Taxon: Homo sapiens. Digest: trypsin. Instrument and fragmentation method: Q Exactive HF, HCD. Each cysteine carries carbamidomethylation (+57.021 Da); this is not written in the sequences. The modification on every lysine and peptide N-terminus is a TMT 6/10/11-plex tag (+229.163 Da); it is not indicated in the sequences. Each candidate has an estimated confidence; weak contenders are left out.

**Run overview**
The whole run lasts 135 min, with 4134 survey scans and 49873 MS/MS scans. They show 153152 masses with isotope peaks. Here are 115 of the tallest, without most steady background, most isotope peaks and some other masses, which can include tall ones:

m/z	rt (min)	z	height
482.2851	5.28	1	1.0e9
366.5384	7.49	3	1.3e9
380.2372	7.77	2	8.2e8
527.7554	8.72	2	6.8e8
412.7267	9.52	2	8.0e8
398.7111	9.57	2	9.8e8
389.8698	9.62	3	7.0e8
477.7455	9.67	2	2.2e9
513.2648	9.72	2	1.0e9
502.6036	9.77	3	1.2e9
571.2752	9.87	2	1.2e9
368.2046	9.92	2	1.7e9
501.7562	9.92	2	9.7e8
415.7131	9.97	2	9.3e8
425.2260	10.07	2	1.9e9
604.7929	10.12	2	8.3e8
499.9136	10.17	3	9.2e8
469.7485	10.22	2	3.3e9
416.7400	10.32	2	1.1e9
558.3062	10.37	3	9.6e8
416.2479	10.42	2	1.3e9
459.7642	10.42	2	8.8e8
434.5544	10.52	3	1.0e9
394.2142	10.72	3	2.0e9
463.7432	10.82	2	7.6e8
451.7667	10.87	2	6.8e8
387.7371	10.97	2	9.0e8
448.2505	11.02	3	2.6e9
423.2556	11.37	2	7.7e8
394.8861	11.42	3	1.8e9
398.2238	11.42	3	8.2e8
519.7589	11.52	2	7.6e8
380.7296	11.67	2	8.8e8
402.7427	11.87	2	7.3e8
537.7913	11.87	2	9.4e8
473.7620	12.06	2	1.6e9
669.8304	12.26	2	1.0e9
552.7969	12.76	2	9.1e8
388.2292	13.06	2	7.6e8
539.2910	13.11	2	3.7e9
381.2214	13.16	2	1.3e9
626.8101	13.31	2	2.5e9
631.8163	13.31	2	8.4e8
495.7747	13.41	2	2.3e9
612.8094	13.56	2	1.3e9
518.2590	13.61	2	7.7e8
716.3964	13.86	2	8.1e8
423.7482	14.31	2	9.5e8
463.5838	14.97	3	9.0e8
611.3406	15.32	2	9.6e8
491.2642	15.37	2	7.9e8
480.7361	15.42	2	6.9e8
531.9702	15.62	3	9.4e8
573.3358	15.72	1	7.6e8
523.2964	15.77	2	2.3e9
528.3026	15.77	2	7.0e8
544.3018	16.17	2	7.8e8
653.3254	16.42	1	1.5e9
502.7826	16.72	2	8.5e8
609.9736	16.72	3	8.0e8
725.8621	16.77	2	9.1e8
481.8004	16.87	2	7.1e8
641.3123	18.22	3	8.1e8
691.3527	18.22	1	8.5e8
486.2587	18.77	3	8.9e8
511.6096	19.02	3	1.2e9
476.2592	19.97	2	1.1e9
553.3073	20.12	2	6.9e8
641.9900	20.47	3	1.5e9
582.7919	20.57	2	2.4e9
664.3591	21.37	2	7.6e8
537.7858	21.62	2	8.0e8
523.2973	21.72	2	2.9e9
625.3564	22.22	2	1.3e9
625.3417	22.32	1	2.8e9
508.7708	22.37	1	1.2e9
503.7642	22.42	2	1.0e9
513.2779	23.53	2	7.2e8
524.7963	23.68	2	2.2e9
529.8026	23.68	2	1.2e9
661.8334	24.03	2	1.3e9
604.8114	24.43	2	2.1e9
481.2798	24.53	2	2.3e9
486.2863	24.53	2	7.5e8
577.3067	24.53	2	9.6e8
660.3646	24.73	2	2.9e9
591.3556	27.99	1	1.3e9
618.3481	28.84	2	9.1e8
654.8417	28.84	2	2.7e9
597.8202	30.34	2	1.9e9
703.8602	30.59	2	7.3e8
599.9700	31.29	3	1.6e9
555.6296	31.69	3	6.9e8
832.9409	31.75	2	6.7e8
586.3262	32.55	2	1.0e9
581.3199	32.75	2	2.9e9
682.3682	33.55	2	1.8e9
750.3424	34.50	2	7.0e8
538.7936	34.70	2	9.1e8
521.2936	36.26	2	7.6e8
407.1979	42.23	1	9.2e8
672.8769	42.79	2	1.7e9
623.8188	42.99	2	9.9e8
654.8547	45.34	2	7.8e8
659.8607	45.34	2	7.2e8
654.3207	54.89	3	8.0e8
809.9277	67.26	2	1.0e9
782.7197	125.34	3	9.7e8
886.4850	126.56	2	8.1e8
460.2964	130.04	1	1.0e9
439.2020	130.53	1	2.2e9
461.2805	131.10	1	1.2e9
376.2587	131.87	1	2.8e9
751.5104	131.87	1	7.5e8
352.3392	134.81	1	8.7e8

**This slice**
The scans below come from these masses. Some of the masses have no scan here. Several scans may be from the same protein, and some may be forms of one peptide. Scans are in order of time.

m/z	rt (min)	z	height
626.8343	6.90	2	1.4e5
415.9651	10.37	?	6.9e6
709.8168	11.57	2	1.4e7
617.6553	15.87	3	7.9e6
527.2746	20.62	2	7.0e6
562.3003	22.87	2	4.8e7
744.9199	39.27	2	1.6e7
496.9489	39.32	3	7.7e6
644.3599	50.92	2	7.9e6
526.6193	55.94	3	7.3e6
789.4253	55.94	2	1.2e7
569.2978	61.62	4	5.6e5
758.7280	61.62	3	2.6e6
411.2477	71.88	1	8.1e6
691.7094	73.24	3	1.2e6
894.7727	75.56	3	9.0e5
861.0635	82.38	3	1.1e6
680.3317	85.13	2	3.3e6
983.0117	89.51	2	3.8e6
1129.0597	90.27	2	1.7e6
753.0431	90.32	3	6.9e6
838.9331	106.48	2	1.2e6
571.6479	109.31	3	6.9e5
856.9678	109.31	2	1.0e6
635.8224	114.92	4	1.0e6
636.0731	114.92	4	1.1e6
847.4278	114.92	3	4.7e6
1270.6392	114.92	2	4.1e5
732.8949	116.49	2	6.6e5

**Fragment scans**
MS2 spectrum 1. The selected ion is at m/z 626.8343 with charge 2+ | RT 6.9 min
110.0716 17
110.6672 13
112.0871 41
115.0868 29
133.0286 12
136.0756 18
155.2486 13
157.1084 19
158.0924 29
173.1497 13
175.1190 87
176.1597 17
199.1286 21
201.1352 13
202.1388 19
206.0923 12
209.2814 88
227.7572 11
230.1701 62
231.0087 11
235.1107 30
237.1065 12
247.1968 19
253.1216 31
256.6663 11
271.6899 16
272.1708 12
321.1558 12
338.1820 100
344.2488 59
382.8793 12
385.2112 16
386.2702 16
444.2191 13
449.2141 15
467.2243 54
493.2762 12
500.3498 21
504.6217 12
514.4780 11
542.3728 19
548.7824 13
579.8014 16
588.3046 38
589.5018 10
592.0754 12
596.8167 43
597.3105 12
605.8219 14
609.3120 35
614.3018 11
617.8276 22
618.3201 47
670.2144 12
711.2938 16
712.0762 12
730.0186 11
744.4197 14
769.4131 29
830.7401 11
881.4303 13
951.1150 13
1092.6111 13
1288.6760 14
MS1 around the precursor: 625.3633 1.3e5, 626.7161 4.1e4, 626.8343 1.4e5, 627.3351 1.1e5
Candidate peptides:
1. RREDEYR (confidence 0.90)
From: ATP-dependent clpX-like chaperone, mitochondrial (CLPX, O76031)
Annotated peaks: {"Imm-R-NH3": 112.0871, "Imm-Y": 136.0756, "y1-H2O": 157.1084, "y1-NH3": 158.0924, "y1": 175.1190, "tag ion": 230.1701, "y2-NH3": 321.1558, "y2": 338.1820, "b4-NH3++": 385.2112, "b1": 386.2702, "y3-H2O": 449.2141, "y3": 467.2243, "b2": 542.3728, "precursor-H2O++": 617.8276, "precursor-NH3++": 618.3201, "y5": 711.2938, "b4-NH3": 769.4131}

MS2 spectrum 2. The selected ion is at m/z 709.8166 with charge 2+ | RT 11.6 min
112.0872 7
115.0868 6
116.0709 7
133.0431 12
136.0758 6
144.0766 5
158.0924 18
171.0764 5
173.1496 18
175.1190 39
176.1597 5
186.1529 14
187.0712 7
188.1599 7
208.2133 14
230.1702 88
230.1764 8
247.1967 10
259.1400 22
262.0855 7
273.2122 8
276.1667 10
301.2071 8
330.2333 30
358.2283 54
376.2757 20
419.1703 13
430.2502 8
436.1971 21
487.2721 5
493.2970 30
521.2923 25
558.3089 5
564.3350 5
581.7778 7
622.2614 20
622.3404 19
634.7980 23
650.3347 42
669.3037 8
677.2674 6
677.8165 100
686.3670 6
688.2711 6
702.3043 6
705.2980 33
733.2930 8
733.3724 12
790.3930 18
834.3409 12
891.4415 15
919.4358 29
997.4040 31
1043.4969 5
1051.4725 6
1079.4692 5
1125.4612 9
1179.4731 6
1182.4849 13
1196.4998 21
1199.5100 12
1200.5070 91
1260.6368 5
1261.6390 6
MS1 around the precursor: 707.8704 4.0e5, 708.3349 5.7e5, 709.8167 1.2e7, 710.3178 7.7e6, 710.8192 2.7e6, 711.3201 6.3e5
Candidate peptides:
1. QYEM(+15.99)GECTR (confidence 0.99)
From: Splicing factor U2AF 35 kDa subunit (U2AF1, Q01081) (or a close relative)
Annotated peaks: {"Imm-R-NH3": 112.0872, "Imm-C(cam)": 133.0431, "Imm-Y": 136.0758, "y1-NH3": 158.0924, "y1": 175.1190, "tag ion": 230.1702, "y2-NH3": 259.1400, "y2": 276.1667, "a1": 330.2333, "b1": 358.2283, "y3-NH3": 419.1703, "y3": 436.1971, "a2": 493.2970, "b2": 521.2923, "y5": 622.2614, "a3": 622.3404, "b3": 650.3347, "precursor-CH4SO++": 677.8165, "y6-CH4SO": 705.2980, "b4-CH4SO": 733.3724, "b5-CH4SO": 790.3930, "y7-CH4SO": 834.3409, "b6-CH4SO": 919.4358, "y8-CH4SO": 997.4040, "b7-CH4SO": 1079.4692, "b7-H2O": 1125.4612}

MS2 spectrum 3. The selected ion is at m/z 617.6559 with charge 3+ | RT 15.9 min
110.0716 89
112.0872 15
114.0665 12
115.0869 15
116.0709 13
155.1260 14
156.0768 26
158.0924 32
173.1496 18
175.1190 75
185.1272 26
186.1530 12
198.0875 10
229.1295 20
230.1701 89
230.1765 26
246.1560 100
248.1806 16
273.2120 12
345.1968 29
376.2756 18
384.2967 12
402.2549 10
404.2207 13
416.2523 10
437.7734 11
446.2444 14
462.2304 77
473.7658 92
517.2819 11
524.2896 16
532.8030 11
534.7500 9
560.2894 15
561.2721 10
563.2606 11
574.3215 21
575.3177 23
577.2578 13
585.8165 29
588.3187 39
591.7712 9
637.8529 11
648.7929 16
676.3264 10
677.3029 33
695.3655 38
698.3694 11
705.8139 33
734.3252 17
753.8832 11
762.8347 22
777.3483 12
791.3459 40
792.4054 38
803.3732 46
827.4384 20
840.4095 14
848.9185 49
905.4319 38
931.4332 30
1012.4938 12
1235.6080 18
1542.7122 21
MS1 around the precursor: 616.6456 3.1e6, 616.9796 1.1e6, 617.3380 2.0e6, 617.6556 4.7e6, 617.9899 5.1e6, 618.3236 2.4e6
Candidate peptides:
1. DKEDTQVDSEAR (confidence 0.99)
From: Neural cell adhesion molecule L1 (L1CAM, P32004)
Annotated peaks: {"Imm-R-NH3": 112.0872, "y1-NH3": 158.0924, "y1": 175.1190, "y2-NH3": 229.1295, "tag ion": 230.1701, "y2": 246.1560, "b1": 345.1968, "b3++": 416.2523, "y4": 462.2304, "b4++": 473.7658, "b5++": 524.2896, "y5": 577.2578, "b6++": 588.3187, "b7++": 637.8529, "y6": 676.3264, "b8++": 695.3655, "y11++": 753.8832, "y8": 905.4319}

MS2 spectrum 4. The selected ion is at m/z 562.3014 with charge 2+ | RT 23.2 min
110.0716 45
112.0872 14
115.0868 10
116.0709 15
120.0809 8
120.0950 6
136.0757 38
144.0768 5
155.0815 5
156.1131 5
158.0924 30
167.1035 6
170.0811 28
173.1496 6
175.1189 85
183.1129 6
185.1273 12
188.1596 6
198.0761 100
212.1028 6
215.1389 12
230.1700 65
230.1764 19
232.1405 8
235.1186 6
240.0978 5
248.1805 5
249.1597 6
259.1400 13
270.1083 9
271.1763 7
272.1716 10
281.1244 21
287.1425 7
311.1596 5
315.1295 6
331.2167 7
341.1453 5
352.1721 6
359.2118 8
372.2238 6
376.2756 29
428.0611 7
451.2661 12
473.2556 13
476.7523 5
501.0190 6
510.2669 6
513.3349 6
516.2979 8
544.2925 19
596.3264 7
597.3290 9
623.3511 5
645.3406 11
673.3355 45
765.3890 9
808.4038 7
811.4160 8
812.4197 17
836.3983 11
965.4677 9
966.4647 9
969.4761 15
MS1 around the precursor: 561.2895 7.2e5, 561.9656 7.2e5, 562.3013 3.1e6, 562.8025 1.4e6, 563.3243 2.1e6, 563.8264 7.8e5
Candidate peptides:
1. ENAEYLR (confidence 0.99)
From: Epidermal growth factor receptor (EGFR, P00533) (or a close relative)
Annotated peaks: {"Imm-R-NH3": 112.0872, "Imm-Y": 136.0757, "y1-NH3": 158.0924, "y1": 175.1189, "tag ion": 230.1700, "y2-NH3": 271.1763, "internal-NAE": 315.1295, "a1": 331.2167, "b1": 359.2118, "y3": 451.2661, "b2": 473.2556, "a3": 516.2979, "b3": 544.2925, "a4": 645.3406, "b4": 673.3355, "y6": 765.3890, "a5": 808.4038, "b5": 836.3983}

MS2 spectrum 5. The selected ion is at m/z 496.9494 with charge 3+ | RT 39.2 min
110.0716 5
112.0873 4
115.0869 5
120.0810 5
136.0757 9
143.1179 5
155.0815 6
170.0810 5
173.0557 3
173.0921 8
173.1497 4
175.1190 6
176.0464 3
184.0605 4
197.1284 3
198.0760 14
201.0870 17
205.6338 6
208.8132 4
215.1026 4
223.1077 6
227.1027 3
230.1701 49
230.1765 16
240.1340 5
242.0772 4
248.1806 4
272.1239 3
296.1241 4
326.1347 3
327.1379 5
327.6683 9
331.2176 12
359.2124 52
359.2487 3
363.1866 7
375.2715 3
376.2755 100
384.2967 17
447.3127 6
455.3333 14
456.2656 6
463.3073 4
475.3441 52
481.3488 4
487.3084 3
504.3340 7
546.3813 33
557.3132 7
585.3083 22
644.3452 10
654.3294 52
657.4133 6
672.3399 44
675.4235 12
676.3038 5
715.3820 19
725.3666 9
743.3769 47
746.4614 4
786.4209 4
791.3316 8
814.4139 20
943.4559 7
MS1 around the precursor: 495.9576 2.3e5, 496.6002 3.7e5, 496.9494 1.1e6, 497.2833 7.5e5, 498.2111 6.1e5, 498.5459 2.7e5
Candidate peptides:
1. EPESAAEAVK (confidence 0.99)
From: ATP-dependent clpX-like chaperone, mitochondrial (CLPX, O76031)
Annotated peaks: {"internal-AE-CO": 173.0921, "internal-AE": 201.0870, "internal-PE": 227.1027, "tag ion": 230.1701, "internal-AAE": 272.1239, "a1": 331.2176, "b1": 359.2124, "y1-NH3": 359.2487, "y1": 376.2755, "b2": 456.2656, "y2": 475.3441, "y3": 546.3813, "a3": 557.3132, "b3": 585.3083, "a4": 644.3452, "b4-H2O": 654.3294, "y4-H2O": 657.4133, "b4": 672.3399, "y4": 675.4235, "a5": 715.3820, "b5-H2O": 725.3666, "b5": 743.3769, "y5": 746.4614, "a6": 786.4209, "b6": 814.4139, "b7": 943.4559}

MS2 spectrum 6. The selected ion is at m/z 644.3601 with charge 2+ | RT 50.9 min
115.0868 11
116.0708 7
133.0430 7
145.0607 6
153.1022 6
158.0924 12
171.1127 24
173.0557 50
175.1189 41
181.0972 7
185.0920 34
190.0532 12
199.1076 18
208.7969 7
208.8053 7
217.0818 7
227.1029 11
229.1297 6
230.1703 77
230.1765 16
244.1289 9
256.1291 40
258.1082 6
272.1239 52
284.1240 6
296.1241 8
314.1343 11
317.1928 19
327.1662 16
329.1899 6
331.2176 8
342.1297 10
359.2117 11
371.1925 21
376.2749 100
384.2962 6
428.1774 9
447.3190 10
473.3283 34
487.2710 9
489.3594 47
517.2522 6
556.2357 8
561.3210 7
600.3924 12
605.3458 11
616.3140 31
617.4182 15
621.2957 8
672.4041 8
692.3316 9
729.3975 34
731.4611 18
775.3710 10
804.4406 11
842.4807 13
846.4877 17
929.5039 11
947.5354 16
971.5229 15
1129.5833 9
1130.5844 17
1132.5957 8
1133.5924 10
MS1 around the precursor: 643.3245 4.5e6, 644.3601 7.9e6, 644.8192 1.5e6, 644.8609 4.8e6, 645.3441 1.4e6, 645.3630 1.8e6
Candidate peptides:
1. EQELLEAAR (confidence 0.99)
From: Ankyrin repeat and SAM domain-containing protein 1A (ANKS1A, Q92625)
Annotated peaks: {"y1-NH3": 158.0924, "y1": 175.1189, "y2-NH3": 229.1297, "tag ion": 230.1703, "y3": 317.1928, "a1": 331.2176, "b1": 359.2117, "b2": 487.2710, "b3": 616.3140, "y6": 672.4041, "b4": 729.3975, "b5": 842.4807, "y8": 929.5039, "b6": 971.5229}

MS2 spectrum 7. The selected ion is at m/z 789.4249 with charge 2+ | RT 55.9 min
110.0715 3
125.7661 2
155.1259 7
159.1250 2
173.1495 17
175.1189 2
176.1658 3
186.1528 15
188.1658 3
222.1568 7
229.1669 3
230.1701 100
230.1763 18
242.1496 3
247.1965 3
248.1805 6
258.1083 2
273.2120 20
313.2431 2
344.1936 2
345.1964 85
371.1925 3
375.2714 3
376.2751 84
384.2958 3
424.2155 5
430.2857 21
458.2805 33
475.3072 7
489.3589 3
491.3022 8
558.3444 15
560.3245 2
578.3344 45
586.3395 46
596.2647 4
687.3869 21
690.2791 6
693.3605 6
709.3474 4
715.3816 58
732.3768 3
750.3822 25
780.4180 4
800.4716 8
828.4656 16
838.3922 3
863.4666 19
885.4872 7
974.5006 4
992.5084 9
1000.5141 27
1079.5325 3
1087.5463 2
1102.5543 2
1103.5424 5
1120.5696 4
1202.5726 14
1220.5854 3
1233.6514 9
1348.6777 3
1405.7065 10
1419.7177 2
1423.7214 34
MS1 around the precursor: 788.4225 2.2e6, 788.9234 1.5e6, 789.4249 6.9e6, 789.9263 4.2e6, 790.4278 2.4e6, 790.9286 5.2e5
Candidate peptides:
1. DLQELGDSDK (confidence 0.99)
From: Neural cell adhesion molecule L1 (L1CAM, P32004)
Annotated peaks: {"tag ion": 230.1701, "internal-LQ": 242.1496, "internal-QE": 258.1083, "b1": 345.1964, "internal-LQE": 371.1925, "y1": 376.2751, "a2": 430.2857, "b2": 458.2805, "y2": 491.3022, "a3": 558.3444, "y3-H2O": 560.3245, "y3": 578.3344, "b3": 586.3395, "a4": 687.3869, "y4": 693.3605, "b4": 715.3816, "y5-H2O": 732.3768, "y5": 750.3822, "precursor-H2O++": 780.4180, "a5": 800.4716, "b5": 828.4656, "y6": 863.4666, "b6": 885.4872, "y7-H2O": 974.5006, "y7": 992.5084, "b7": 1000.5141, "b8": 1087.5463, "y8-H2O": 1102.5543, "y8-NH3": 1103.5424, "y8": 1120.5696, "b9": 1202.5726, "y9": 1233.6514}

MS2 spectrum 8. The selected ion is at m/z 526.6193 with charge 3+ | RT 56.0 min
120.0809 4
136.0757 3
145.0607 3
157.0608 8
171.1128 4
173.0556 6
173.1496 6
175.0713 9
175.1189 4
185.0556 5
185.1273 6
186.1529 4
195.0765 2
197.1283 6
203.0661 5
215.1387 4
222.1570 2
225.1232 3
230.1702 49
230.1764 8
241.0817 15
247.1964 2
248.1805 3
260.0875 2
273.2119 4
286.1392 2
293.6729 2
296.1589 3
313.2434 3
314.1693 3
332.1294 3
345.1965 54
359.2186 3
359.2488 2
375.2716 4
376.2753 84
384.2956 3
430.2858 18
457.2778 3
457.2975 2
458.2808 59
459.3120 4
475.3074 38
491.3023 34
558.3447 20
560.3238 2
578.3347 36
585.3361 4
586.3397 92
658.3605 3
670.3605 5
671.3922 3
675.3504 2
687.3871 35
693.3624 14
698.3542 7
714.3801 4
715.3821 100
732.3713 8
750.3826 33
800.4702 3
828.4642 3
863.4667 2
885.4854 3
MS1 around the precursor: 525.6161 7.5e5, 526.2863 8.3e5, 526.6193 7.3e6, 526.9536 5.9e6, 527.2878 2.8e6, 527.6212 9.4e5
Same neutral mass as scan 7, at another charge and at about the same time. Shared peaks include scan 7's b5, b6, y1, y2, y3, y4, y5 and y6.
Candidate peptides:
1. DLQELGDSDK (confidence 0.99)
From: Neural cell adhesion molecule L1 (L1CAM, P32004)
Annotated peaks: {"internal-GD-CO": 145.0607, "internal-LG": 171.1128, "internal-GD": 173.0556, "internal-DS-CO": 175.0713, "internal-DS-H2O": 185.0556, "internal-DS": 203.0661, "tag ion": 230.1702, "internal-GDS": 260.0875, "internal-LGD": 286.1392, "b1": 345.1965, "y1-NH3": 359.2488, "y1": 376.2753, "a2": 430.2858, "b2": 458.2808, "y2": 491.3023, "a3": 558.3447, "y3-H2O": 560.3238, "y3": 578.3347, "b3": 586.3397, "y4-H2O": 675.3504, "a4": 687.3871, "y4": 693.3624, "b4-NH3": 698.3542, "b4": 715.3821, "y5-H2O": 732.3713, "y5": 750.3826, "a5": 800.4702, "b5": 828.4642, "y6": 863.4667, "b6": 885.4854}

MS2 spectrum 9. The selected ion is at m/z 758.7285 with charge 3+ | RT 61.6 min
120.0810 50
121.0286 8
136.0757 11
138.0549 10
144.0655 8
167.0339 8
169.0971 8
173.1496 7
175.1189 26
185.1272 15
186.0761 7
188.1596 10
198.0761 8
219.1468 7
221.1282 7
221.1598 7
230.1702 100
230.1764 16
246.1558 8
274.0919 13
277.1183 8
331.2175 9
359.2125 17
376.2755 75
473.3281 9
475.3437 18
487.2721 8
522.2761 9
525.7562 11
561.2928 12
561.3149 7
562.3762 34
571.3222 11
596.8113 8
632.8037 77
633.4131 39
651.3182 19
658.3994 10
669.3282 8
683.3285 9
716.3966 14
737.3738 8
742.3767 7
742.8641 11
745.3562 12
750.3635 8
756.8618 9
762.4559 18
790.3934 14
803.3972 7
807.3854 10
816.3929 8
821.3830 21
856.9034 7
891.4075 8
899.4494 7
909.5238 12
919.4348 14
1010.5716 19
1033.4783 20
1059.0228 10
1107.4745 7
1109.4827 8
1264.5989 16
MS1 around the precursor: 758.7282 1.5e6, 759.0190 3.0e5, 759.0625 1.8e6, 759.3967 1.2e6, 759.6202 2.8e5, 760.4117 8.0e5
Candidate peptides:
1. EYERENVDTFEASVK (confidence 0.99)
From: Serine/threonine-protein kinase PRP4 homolog (PRP4K, Q13523)
Annotated peaks: {"Imm-F": 120.0810, "Imm-Y": 136.0757, "tag ion": 230.1702, "internal-FE": 277.1183, "a1": 331.2175, "b1": 359.2125, "y1": 376.2755, "y2": 475.3437, "b2": 522.2761, "b6++": 525.7562, "y3": 562.3762, "b8++": 632.8037, "y4": 633.4131, "b3": 651.3182, "b9++": 683.3285, "b10++": 756.8618, "y5": 762.4559, "b4-NH3": 790.3934, "b11++": 821.3830, "b12++": 856.9034, "b13-H2O++": 891.4075, "y6": 909.5238, "b5-NH3": 919.4348, "y7": 1010.5716, "b6-NH3": 1033.4783, "b8": 1264.5989}

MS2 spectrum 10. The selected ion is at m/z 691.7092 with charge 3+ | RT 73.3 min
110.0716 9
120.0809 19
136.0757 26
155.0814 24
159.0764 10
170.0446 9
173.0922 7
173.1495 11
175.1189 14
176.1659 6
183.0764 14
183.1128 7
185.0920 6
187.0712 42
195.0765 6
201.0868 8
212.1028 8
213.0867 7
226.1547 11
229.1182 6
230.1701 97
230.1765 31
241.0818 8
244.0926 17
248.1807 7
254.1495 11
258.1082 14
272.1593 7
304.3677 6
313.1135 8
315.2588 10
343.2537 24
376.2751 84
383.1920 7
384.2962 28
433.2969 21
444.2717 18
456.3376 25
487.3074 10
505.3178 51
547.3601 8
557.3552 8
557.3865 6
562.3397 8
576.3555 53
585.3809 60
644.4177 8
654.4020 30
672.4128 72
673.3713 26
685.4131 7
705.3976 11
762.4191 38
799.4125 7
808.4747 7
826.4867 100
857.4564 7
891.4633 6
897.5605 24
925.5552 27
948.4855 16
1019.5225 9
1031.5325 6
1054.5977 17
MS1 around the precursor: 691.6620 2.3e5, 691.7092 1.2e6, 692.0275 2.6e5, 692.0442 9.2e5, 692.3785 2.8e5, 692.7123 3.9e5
Candidate peptides:
1. LLESPGVEAGEGEAEK (confidence 0.99)
From: Phostensin (PPP1R18, Q6NYC8)
Annotated peaks: {"internal-PG": 155.0814, "internal-GE-CO": 159.0764, "internal-EA-CO": 173.0922, "internal-EA-H2O": 183.0764, "internal-SP": 185.0920, "internal-GE": 187.0712, "internal-EA": 201.0868, "internal-VE": 229.1182, "tag ion": 230.1701, "internal-GEG": 244.0926, "internal-PGV": 254.1495, "internal-EAG": 258.1082, "a1": 315.2588, "b1": 343.2537, "y1": 376.2751, "internal-PGVE": 383.1920, "b2": 456.3376, "y2-H2O": 487.3074, "y2": 505.3178, "a3": 557.3865, "y3": 576.3555, "b3": 585.3809, "a4": 644.4177, "b4-H2O": 654.4020, "b4": 672.4128, "y4": 705.3976, "y5": 762.4191, "b6-H2O": 808.4747, "b6": 826.4867, "y6": 891.4633, "a7": 897.5605, "b7": 925.5552, "y7": 948.4855, "y8": 1019.5225, "b8": 1054.5977}

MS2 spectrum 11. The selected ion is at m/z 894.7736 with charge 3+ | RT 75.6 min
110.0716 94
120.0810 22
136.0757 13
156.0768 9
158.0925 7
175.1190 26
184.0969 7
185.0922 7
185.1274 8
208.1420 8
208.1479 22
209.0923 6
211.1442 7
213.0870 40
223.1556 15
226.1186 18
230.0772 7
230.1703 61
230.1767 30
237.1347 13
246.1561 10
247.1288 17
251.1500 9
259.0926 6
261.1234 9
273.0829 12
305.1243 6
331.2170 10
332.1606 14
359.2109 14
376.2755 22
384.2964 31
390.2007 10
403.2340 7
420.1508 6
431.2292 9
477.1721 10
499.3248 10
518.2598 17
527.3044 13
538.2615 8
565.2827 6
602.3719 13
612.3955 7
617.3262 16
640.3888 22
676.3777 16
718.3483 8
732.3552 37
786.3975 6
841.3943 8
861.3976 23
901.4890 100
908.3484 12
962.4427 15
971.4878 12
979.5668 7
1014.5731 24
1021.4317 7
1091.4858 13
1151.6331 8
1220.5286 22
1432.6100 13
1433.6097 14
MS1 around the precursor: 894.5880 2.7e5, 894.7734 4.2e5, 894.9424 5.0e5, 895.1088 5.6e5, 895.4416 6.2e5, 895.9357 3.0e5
Candidate peptides:
1. CQVDETEEPDVHLPQPYAVAR (confidence 0.99)
From: Transmembrane protein adipocyte-associated 1 (TPRA1, Q86W33)
Annotated peaks: {"Imm-H": 110.0716, "Imm-Y": 136.0757, "y1-NH3": 158.0925, "y1": 175.1190, "internal-PD-CO": 185.0922, "internal-LP": 211.1442, "internal-PD": 213.0870, "internal-HL-CO": 223.1556, "internal-PQ": 226.1186, "tag ion": 230.1703, "internal-VH": 237.1347, "y2": 246.1561, "internal-HL": 251.1500, "internal-EE": 259.0926, "internal-PY": 261.1234, "internal-PYA": 332.1606, "b1": 390.2007, "internal-PYAV": 431.2292, "b2": 518.2598, "b3": 617.3262, "y6": 676.3777, "b4": 732.3552, "b5": 861.3976, "y8": 901.4890, "b6": 962.4427, "y9": 1014.5731, "b7": 1091.4858, "y10": 1151.6331, "b8": 1220.5286, "b10": 1432.6100, "b10 13C": 1433.6097}

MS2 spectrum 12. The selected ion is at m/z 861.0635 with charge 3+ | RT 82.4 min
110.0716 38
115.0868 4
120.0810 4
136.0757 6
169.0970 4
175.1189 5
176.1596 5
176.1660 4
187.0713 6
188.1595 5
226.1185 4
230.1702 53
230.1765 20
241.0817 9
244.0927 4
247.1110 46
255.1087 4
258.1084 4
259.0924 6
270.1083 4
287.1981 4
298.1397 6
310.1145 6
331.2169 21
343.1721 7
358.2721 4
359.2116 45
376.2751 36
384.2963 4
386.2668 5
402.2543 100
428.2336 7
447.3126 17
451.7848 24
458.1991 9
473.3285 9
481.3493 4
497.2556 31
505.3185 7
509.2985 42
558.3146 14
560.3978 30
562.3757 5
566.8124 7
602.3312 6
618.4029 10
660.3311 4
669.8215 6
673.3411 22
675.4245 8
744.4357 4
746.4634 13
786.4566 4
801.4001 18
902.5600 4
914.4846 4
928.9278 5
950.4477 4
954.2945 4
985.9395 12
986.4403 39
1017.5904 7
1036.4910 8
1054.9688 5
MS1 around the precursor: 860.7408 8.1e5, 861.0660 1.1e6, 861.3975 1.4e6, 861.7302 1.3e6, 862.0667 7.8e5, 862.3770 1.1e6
Candidate peptides: unassigned

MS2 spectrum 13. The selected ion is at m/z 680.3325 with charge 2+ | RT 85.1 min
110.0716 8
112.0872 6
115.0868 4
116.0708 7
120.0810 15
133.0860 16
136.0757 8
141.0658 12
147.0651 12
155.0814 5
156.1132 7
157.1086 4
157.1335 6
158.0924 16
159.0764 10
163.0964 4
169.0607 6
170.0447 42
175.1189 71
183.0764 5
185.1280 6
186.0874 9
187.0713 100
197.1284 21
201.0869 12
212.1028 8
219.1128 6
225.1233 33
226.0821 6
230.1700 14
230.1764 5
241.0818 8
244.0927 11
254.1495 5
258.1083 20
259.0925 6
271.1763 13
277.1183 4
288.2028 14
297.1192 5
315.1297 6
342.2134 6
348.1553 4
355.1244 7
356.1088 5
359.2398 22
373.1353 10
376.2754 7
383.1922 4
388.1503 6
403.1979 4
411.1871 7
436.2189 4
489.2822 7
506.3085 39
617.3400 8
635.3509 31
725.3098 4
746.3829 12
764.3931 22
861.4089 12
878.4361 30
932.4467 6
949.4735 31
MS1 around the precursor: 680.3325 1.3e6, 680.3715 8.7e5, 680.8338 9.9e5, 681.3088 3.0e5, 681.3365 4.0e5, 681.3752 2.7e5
Candidate peptides: no peptide assigned

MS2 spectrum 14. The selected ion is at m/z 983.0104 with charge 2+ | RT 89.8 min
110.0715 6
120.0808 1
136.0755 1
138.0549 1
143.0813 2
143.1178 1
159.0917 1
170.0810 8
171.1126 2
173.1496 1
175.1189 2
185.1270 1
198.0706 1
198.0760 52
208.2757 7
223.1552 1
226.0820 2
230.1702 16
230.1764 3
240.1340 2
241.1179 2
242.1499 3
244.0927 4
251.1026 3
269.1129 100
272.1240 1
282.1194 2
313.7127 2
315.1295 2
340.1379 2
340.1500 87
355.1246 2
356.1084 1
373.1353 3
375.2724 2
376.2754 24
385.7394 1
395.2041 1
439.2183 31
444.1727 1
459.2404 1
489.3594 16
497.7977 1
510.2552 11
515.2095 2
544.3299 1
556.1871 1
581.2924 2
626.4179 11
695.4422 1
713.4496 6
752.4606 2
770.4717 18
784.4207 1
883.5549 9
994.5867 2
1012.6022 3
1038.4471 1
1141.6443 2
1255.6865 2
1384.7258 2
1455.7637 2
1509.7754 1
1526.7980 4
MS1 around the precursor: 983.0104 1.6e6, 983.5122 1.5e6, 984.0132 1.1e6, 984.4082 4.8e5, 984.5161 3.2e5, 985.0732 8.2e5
Candidate peptides: none found

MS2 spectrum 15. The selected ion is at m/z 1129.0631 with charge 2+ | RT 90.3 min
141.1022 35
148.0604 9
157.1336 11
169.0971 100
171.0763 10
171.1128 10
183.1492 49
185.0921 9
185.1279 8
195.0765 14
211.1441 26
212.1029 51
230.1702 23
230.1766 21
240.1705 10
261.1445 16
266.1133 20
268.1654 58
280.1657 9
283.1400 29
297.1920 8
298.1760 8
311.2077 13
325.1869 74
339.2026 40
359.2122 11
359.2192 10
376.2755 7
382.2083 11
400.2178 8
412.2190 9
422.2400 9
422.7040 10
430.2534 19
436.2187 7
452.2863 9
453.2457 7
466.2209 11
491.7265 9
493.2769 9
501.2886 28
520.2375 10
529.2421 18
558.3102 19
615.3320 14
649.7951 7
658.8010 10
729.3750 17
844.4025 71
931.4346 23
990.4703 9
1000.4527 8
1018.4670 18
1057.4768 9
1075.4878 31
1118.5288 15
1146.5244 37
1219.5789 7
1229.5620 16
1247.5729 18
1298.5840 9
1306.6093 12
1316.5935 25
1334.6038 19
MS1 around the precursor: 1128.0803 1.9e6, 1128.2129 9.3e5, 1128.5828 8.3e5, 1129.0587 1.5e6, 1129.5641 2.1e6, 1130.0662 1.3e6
Candidate peptides:
1. EAAGGNDSSGATSPINPAVALE (confidence 0.99)
From: Neural cell adhesion molecule L1 (L1CAM, P32004)
Annotated peaks: {"y1": 148.0604, "tag ion": 230.1702, "y2": 261.1445, "internal-PAV": 268.1654, "internal-SPI-H2O": 280.1657, "internal-NPA": 283.1400, "internal-SPI": 298.1760, "internal-PIN": 325.1869, "internal-PAVA": 339.2026, "b1": 359.2122, "internal-NPAV": 382.2083, "internal-SPIN": 412.2190, "internal-PINP": 422.2400, "b2": 430.2534, "internal-PAVAL": 452.2863, "internal-PINPA": 493.2769, "b3": 501.2886, "b4": 558.3102, "b5": 615.3320, "b6": 729.3750, "b7": 844.4025, "b8": 931.4346, "a9": 990.4703, "b9-H2O": 1000.4527, "b9": 1018.4670, "b10-H2O": 1057.4768, "b10": 1075.4878, "a11": 1118.5288, "b11": 1146.5244, "a12": 1219.5789, "b12-H2O": 1229.5620, "b12": 1247.5729, "a13": 1306.6093, "b13-H2O": 1316.5935, "b13": 1334.6038}

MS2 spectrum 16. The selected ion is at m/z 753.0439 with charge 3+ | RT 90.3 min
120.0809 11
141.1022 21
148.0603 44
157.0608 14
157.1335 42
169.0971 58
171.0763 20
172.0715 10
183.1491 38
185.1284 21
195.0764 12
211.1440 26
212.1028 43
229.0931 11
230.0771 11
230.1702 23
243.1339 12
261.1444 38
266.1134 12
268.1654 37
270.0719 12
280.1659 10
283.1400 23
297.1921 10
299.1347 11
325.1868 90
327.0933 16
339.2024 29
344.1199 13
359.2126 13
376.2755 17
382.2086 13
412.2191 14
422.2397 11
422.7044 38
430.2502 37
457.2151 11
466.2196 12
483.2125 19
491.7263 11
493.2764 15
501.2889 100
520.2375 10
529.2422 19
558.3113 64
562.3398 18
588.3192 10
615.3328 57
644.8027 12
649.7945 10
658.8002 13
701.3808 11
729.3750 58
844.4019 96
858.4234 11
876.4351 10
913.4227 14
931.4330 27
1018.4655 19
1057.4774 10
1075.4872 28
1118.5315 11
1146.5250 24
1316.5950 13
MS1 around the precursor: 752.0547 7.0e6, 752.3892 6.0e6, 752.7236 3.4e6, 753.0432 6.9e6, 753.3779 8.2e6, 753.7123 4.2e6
Same neutral mass as scan 15, in a different charge state and at about the same time. Recurring here: scan 15's b6, b7, b8, b9, b10, b11, y1 and y2.
Candidate peptides:
1. EAAGGNDSSGATSPINPAVALE (confidence 0.99)
From: Neural cell adhesion molecule L1 (L1CAM, P32004)
Annotated peaks: {"internal-PA-CO": 141.1022, "y1": 148.0603, "internal-AL-CO": 157.1335, "internal-PA": 169.0971, "internal-GN": 172.0715, "internal-PI-CO": 183.1491, "internal-AL": 185.1284, "internal-PI": 211.1440, "internal-NP": 212.1028, "internal-GGN": 229.0931, "internal-ND": 230.0771, "tag ion": 230.1702, "y2-H2O": 243.1339, "y2": 261.1444, "internal-PAV": 268.1654, "internal-NPA": 283.1400, "internal-PIN": 325.1868, "internal-PAVA": 339.2024, "internal-GGND": 344.1199, "b1": 359.2126, "internal-NPAV": 382.2086, "internal-SPIN": 412.2191, "internal-PINP": 422.2397, "b2": 430.2502, "internal-PINPA": 493.2764, "b3": 501.2889, "b4": 558.3113, "b5": 615.3328, "a6": 701.3808, "b6": 729.3750, "b7": 844.4019, "b8-H2O": 913.4227, "b8": 931.4330, "b9": 1018.4655, "b10-H2O": 1057.4774, "b10": 1075.4872, "a11": 1118.5315, "b11": 1146.5250, "b13-H2O": 1316.5950}

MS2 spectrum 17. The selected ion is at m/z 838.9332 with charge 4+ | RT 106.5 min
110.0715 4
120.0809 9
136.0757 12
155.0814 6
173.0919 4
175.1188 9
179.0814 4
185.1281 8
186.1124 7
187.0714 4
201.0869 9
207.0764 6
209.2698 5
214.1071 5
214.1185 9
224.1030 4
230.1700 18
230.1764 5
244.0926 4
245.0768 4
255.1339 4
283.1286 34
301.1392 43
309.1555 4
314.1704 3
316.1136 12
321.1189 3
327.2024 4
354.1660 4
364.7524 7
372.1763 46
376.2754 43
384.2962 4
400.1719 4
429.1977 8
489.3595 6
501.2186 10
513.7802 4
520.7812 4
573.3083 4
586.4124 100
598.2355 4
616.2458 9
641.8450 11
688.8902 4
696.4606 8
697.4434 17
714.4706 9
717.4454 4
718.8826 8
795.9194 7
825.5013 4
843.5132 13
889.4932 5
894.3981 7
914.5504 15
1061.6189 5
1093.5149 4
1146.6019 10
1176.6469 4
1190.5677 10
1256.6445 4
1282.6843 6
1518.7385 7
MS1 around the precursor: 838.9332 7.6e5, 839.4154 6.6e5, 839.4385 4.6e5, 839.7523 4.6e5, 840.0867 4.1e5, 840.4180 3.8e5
Candidate peptides: none found

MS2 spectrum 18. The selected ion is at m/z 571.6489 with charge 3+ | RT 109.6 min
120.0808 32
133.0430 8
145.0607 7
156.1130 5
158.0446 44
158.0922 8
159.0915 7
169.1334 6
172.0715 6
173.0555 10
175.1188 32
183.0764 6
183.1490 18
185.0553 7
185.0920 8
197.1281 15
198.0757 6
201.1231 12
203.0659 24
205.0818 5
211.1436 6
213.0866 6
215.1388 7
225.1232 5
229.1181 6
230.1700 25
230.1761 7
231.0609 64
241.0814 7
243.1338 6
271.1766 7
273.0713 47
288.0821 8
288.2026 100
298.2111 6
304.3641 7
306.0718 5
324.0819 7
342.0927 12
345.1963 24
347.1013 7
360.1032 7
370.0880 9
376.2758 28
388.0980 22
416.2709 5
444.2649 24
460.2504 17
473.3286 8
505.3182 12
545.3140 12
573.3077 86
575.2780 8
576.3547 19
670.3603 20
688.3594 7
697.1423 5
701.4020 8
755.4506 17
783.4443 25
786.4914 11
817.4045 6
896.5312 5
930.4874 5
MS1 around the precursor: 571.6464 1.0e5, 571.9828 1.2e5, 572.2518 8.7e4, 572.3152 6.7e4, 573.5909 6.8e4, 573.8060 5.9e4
Candidate peptides:
1. DVEPLLEIDGDIR (confidence 0.99)
From: Kinase D-interacting substrate of 220 kDa (KIDINS220, Q9ULH0)
Annotated peaks: {"y1-NH3": 158.0922, "y1": 175.1188, "tag ion": 230.1700, "y2-NH3": 271.1766, "internal-DGD": 288.0821, "y2": 288.2026, "b1": 345.1963, "a2": 416.2709, "b2": 444.2649, "y4": 460.2504, "a3": 545.3140, "b3": 573.3077, "y5": 575.2780, "b4": 670.3603, "y6": 688.3594, "a5": 755.4506, "b5": 783.4443, "y7": 817.4045, "b6": 896.5312, "y8": 930.4874}

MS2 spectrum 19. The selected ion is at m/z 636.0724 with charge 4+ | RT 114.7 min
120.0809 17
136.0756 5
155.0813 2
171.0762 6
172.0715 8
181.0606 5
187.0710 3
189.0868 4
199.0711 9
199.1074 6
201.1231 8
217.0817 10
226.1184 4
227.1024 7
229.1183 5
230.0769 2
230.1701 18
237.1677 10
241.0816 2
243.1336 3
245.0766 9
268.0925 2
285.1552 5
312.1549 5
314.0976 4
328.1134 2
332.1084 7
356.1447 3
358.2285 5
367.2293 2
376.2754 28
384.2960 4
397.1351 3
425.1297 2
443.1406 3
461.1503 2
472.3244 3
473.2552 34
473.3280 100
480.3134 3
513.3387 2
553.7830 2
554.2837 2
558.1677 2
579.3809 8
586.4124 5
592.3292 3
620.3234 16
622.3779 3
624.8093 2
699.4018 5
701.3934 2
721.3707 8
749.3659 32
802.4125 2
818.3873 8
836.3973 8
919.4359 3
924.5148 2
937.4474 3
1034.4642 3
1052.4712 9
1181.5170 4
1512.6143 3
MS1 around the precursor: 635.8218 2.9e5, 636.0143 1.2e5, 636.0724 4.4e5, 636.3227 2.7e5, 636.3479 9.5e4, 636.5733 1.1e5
Candidate peptides:
1. QDFESTDESEDIESLIPK via the M+1 peak (confidence 0.99)
From: Protein POF1B (POF1B, Q8WVV4)
Annotated peaks: {"Imm-F": 120.0809, "internal-ST-H2O": 171.0762, "internal-ST": 189.0868, "internal-ES-H2O": 199.0711, "internal-SL": 201.1231, "internal-ES": 217.0817, "internal-DI": 229.1183, "tag ion": 230.1701, "y2++": 237.1677, "internal-IE": 243.1336, "internal-DE": 245.0766, "internal-DES-H2O": 314.0976, "internal-DES": 332.1084, "b1": 358.2285, "y1": 376.2754, "internal-DESE": 461.1503, "b2": 473.2552, "y2": 473.3280, "y3": 586.4124, "a3": 592.3292, "b3": 620.3234, "a4": 721.3707, "b4": 749.3659, "y12++": 802.4125, "b5-H2O": 818.3873, "b5": 836.3973, "b6-H2O": 919.4359, "b6": 937.4474, "b7-H2O": 1034.4642, "b7": 1052.4712, "b8": 1181.5170, "b11": 1512.6143}

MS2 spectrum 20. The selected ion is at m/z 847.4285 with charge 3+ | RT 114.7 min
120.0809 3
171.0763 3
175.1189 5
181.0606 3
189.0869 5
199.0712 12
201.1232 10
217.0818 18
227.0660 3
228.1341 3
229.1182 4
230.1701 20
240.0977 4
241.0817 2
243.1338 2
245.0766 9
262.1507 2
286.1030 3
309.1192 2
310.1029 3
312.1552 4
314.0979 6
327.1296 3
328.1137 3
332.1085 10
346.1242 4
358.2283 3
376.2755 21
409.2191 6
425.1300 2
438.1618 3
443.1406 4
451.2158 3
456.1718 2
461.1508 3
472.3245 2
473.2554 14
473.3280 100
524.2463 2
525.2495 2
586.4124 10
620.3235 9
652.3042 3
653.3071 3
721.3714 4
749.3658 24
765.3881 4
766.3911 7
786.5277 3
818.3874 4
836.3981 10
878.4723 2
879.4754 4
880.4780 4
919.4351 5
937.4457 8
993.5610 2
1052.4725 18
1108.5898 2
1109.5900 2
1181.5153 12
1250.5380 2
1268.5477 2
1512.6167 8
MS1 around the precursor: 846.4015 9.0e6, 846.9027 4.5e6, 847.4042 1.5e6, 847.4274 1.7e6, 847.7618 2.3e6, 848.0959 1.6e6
Candidate peptides:
1. QDFESTDESEDIESLIPK (confidence 0.99)
From: Protein POF1B (POF1B, Q8WVV4)
Annotated peaks: {"Imm-F": 120.0809, "internal-ST-H2O": 171.0763, "internal-ST": 189.0869, "internal-ES-H2O": 199.0712, "internal-SL": 201.1232, "internal-ES": 217.0818, "internal-DE-H2O": 227.0660, "internal-DI": 229.1182, "tag ion": 230.1701, "internal-IE": 243.1338, "internal-DE": 245.0766, "internal-DES-H2O": 314.0979, "internal-TDE-H2O": 328.1137, "internal-DES": 332.1085, "internal-TDE": 346.1242, "b1": 358.2283, "y1": 376.2755, "internal-DESE": 461.1508, "b2": 473.2554, "y2": 473.3280, "y3": 586.4124, "b3": 620.3235, "a4": 721.3714, "b4": 749.3658, "y5": 786.5277, "b5-H2O": 818.3874, "b5": 836.3981, "b6-H2O": 919.4351, "b6": 937.4457, "b7": 1052.4725, "b8": 1181.5153, "b9-H2O": 1250.5380, "b9": 1268.5477, "b11": 1512.6167}

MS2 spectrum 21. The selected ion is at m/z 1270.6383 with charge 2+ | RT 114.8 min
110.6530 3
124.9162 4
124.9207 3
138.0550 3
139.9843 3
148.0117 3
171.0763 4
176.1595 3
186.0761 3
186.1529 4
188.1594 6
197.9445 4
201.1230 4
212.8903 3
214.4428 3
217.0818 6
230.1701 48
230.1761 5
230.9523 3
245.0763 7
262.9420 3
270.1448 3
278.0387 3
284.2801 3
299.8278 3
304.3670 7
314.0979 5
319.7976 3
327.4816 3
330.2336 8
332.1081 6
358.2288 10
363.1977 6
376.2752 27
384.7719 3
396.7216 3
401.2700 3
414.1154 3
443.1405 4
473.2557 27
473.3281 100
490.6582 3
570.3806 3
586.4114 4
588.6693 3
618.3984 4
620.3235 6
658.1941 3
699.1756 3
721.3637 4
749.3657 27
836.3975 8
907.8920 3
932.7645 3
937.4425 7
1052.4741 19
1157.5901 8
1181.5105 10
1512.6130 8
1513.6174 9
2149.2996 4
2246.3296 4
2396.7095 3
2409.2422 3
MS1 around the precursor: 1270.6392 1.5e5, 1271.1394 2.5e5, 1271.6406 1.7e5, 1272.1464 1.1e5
The same neutral mass as scan 20, at another charge and at about the same time. Shared peaks include that scan's b5, b6, b7, b8, b11, y1, y2 and y3.
Candidate peptides:
1. QDFESTDESEDIESLIPK (confidence 0.99)
From: Protein POF1B (POF1B, Q8WVV4)
Annotated peaks: {"internal-SL": 201.1230, "internal-ES": 217.0818, "tag ion": 230.1701, "internal-DE": 245.0763, "internal-DES-H2O": 314.0979, "a1": 330.2336, "internal-DES": 332.1081, "b1": 358.2288, "y1": 376.2752, "b2": 473.2557, "y2": 473.3281, "y3": 586.4114, "b3": 620.3235, "b4": 749.3657, "b5": 836.3975, "b6": 937.4425, "b7": 1052.4741, "b8": 1181.5105, "b11": 1512.6130, "b11 13C": 1513.6174}

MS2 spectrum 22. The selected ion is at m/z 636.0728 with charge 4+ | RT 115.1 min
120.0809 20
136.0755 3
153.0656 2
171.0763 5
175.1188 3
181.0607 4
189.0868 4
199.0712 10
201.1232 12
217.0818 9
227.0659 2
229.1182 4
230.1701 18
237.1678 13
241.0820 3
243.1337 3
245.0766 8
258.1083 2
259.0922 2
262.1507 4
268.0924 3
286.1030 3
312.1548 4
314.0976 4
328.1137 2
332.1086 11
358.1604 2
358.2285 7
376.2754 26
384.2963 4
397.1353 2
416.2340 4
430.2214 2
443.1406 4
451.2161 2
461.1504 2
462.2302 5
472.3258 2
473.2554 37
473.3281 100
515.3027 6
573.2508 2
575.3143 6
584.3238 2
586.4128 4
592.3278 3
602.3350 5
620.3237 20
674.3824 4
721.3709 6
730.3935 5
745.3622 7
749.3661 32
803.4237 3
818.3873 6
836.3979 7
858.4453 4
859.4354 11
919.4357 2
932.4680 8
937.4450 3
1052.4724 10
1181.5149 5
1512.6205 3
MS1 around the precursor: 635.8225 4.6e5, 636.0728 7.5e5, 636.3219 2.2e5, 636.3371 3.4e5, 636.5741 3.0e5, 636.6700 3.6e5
Candidate peptides:
1. QDFESTDESEDIESLIPK via the M+1 peak (confidence 0.99)
From: Protein POF1B (POF1B, Q8WVV4)
Annotated peaks: {"Imm-F": 120.0809, "internal-ST-H2O": 171.0763, "internal-ST": 189.0868, "internal-ES-H2O": 199.0712, "internal-SL": 201.1232, "internal-ES": 217.0818, "internal-DE-H2O": 227.0659, "internal-DI": 229.1182, "tag ion": 230.1701, "y2++": 237.1678, "internal-IE": 243.1337, "internal-DE": 245.0766, "internal-DES-H2O": 314.0976, "internal-DES": 332.1086, "internal-EDI": 358.1604, "b1": 358.2285, "y1": 376.2754, "internal-DESE": 461.1504, "b2": 473.2554, "y2": 473.3281, "y3": 586.4128, "a3": 592.3278, "b3": 620.3237, "a4": 721.3709, "b4": 749.3661, "b5-H2O": 818.3873, "b5": 836.3979, "b6-H2O": 919.4357, "b6": 937.4450, "b7": 1052.4724, "b8": 1181.5149, "b11": 1512.6205}

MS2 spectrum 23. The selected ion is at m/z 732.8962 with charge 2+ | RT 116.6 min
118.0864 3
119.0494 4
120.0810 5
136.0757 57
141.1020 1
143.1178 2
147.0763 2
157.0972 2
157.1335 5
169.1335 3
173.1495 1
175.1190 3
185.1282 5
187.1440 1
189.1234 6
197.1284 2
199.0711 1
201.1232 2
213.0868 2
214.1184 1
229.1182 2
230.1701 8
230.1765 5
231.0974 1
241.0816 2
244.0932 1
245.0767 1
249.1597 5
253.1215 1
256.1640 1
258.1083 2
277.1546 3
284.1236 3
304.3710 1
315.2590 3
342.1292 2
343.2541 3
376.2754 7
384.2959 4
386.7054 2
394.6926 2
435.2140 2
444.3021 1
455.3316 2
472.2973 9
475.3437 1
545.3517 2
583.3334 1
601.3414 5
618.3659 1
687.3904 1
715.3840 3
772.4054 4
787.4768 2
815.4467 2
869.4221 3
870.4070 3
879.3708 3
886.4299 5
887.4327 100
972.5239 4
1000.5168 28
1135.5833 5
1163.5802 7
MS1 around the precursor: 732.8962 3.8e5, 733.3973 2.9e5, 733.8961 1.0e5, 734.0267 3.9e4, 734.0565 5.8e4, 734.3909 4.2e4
Candidate peptides:
1. LEENGDLYLAV (confidence 0.99)
From: WD repeat-containing protein 41 (WDR41, Q9HAD4)
Annotated peaks: {"y1": 118.0864, "Imm-Y": 136.0757, "internal-LA-CO": 157.1335, "internal-LA": 185.1282, "y2": 189.1234, "internal-DL-CO": 201.1232, "internal-DL": 229.1182, "tag ion": 230.1701, "internal-EN": 244.0932, "internal-LY-CO": 249.1597, "internal-LY": 277.1546, "a1": 315.2590, "b1": 343.2541, "a2": 444.3021, "b2": 472.2973, "b3-H2O": 583.3334, "b3": 601.3414, "a4": 687.3904, "b4": 715.3840, "b5": 772.4054, "b6-H2O": 869.4221, "b6-NH3": 870.4070, "b6": 887.4327, "a7": 972.5239, "b7": 1000.5168, "a8": 1135.5833, "b8": 1163.5802}

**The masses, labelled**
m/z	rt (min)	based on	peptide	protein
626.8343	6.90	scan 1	RREDEYR	CLPX
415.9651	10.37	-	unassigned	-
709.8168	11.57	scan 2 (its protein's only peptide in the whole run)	QYEM(+15.99)GECTR	U2AF1 (or a close relative) (rests on one peptide)
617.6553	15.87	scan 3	DKEDTQVDSEAR	L1CAM
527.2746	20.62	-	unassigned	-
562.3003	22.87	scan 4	ENAEYLR	EGFR (or a close relative)
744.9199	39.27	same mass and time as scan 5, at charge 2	EPESAAEAVK	CLPX
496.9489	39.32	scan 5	EPESAAEAVK	CLPX
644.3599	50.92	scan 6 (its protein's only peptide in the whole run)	EQELLEAAR	ANKS1A (rests on one peptide)
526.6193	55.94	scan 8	DLQELGDSDK	L1CAM
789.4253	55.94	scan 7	DLQELGDSDK	L1CAM
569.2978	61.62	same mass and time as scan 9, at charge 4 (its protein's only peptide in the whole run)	EYERENVDTFEASVK	PRP4K (rests on one peptide)
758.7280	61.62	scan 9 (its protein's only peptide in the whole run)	EYERENVDTFEASVK	PRP4K (rests on one peptide)
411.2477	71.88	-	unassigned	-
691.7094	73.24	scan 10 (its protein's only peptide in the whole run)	LLESPGVEAGEGEAEK	PPP1R18 (rests on one peptide)
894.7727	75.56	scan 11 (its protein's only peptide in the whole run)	CQVDETEEPDVHLPQPYAVAR	TPRA1 (rests on one peptide)
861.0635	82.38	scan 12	unassigned	-
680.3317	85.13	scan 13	unassigned	-
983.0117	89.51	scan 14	unassigned	-
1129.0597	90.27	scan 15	EAAGGNDSSGATSPINPAVALE	L1CAM
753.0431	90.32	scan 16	EAAGGNDSSGATSPINPAVALE	L1CAM
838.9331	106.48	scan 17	unassigned	-
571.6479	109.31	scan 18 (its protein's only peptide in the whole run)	DVEPLLEIDGDIR	KIDINS220 (rests on one peptide)
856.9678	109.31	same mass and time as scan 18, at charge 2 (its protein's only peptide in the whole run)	DVEPLLEIDGDIR	KIDINS220 (rests on one peptide)
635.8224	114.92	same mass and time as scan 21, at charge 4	QDFESTDESEDIESLIPK	POF1B
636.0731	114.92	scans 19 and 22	QDFESTDESEDIESLIPK via the M+1 peak	POF1B
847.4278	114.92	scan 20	QDFESTDESEDIESLIPK	POF1B
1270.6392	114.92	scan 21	QDFESTDESEDIESLIPK	POF1B
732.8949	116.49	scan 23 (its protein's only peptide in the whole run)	LEENGDLYLAV	WDR41 (rests on one peptide)

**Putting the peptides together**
- Scans 1 and 5: 2 peptides of ATP-dependent clpX-like chaperone, mitochondrial (CLPX, O76031). These scans cover residues 149-158 and 230-236 of its 633 residues.
- Scans 3, 7, 8, 15 and 16: 3 peptides of Neural cell adhesion molecule L1 (L1CAM, P32004). These scans cover residues 559-568, 1155-1166 and 1236-1257 of its 1257 residues.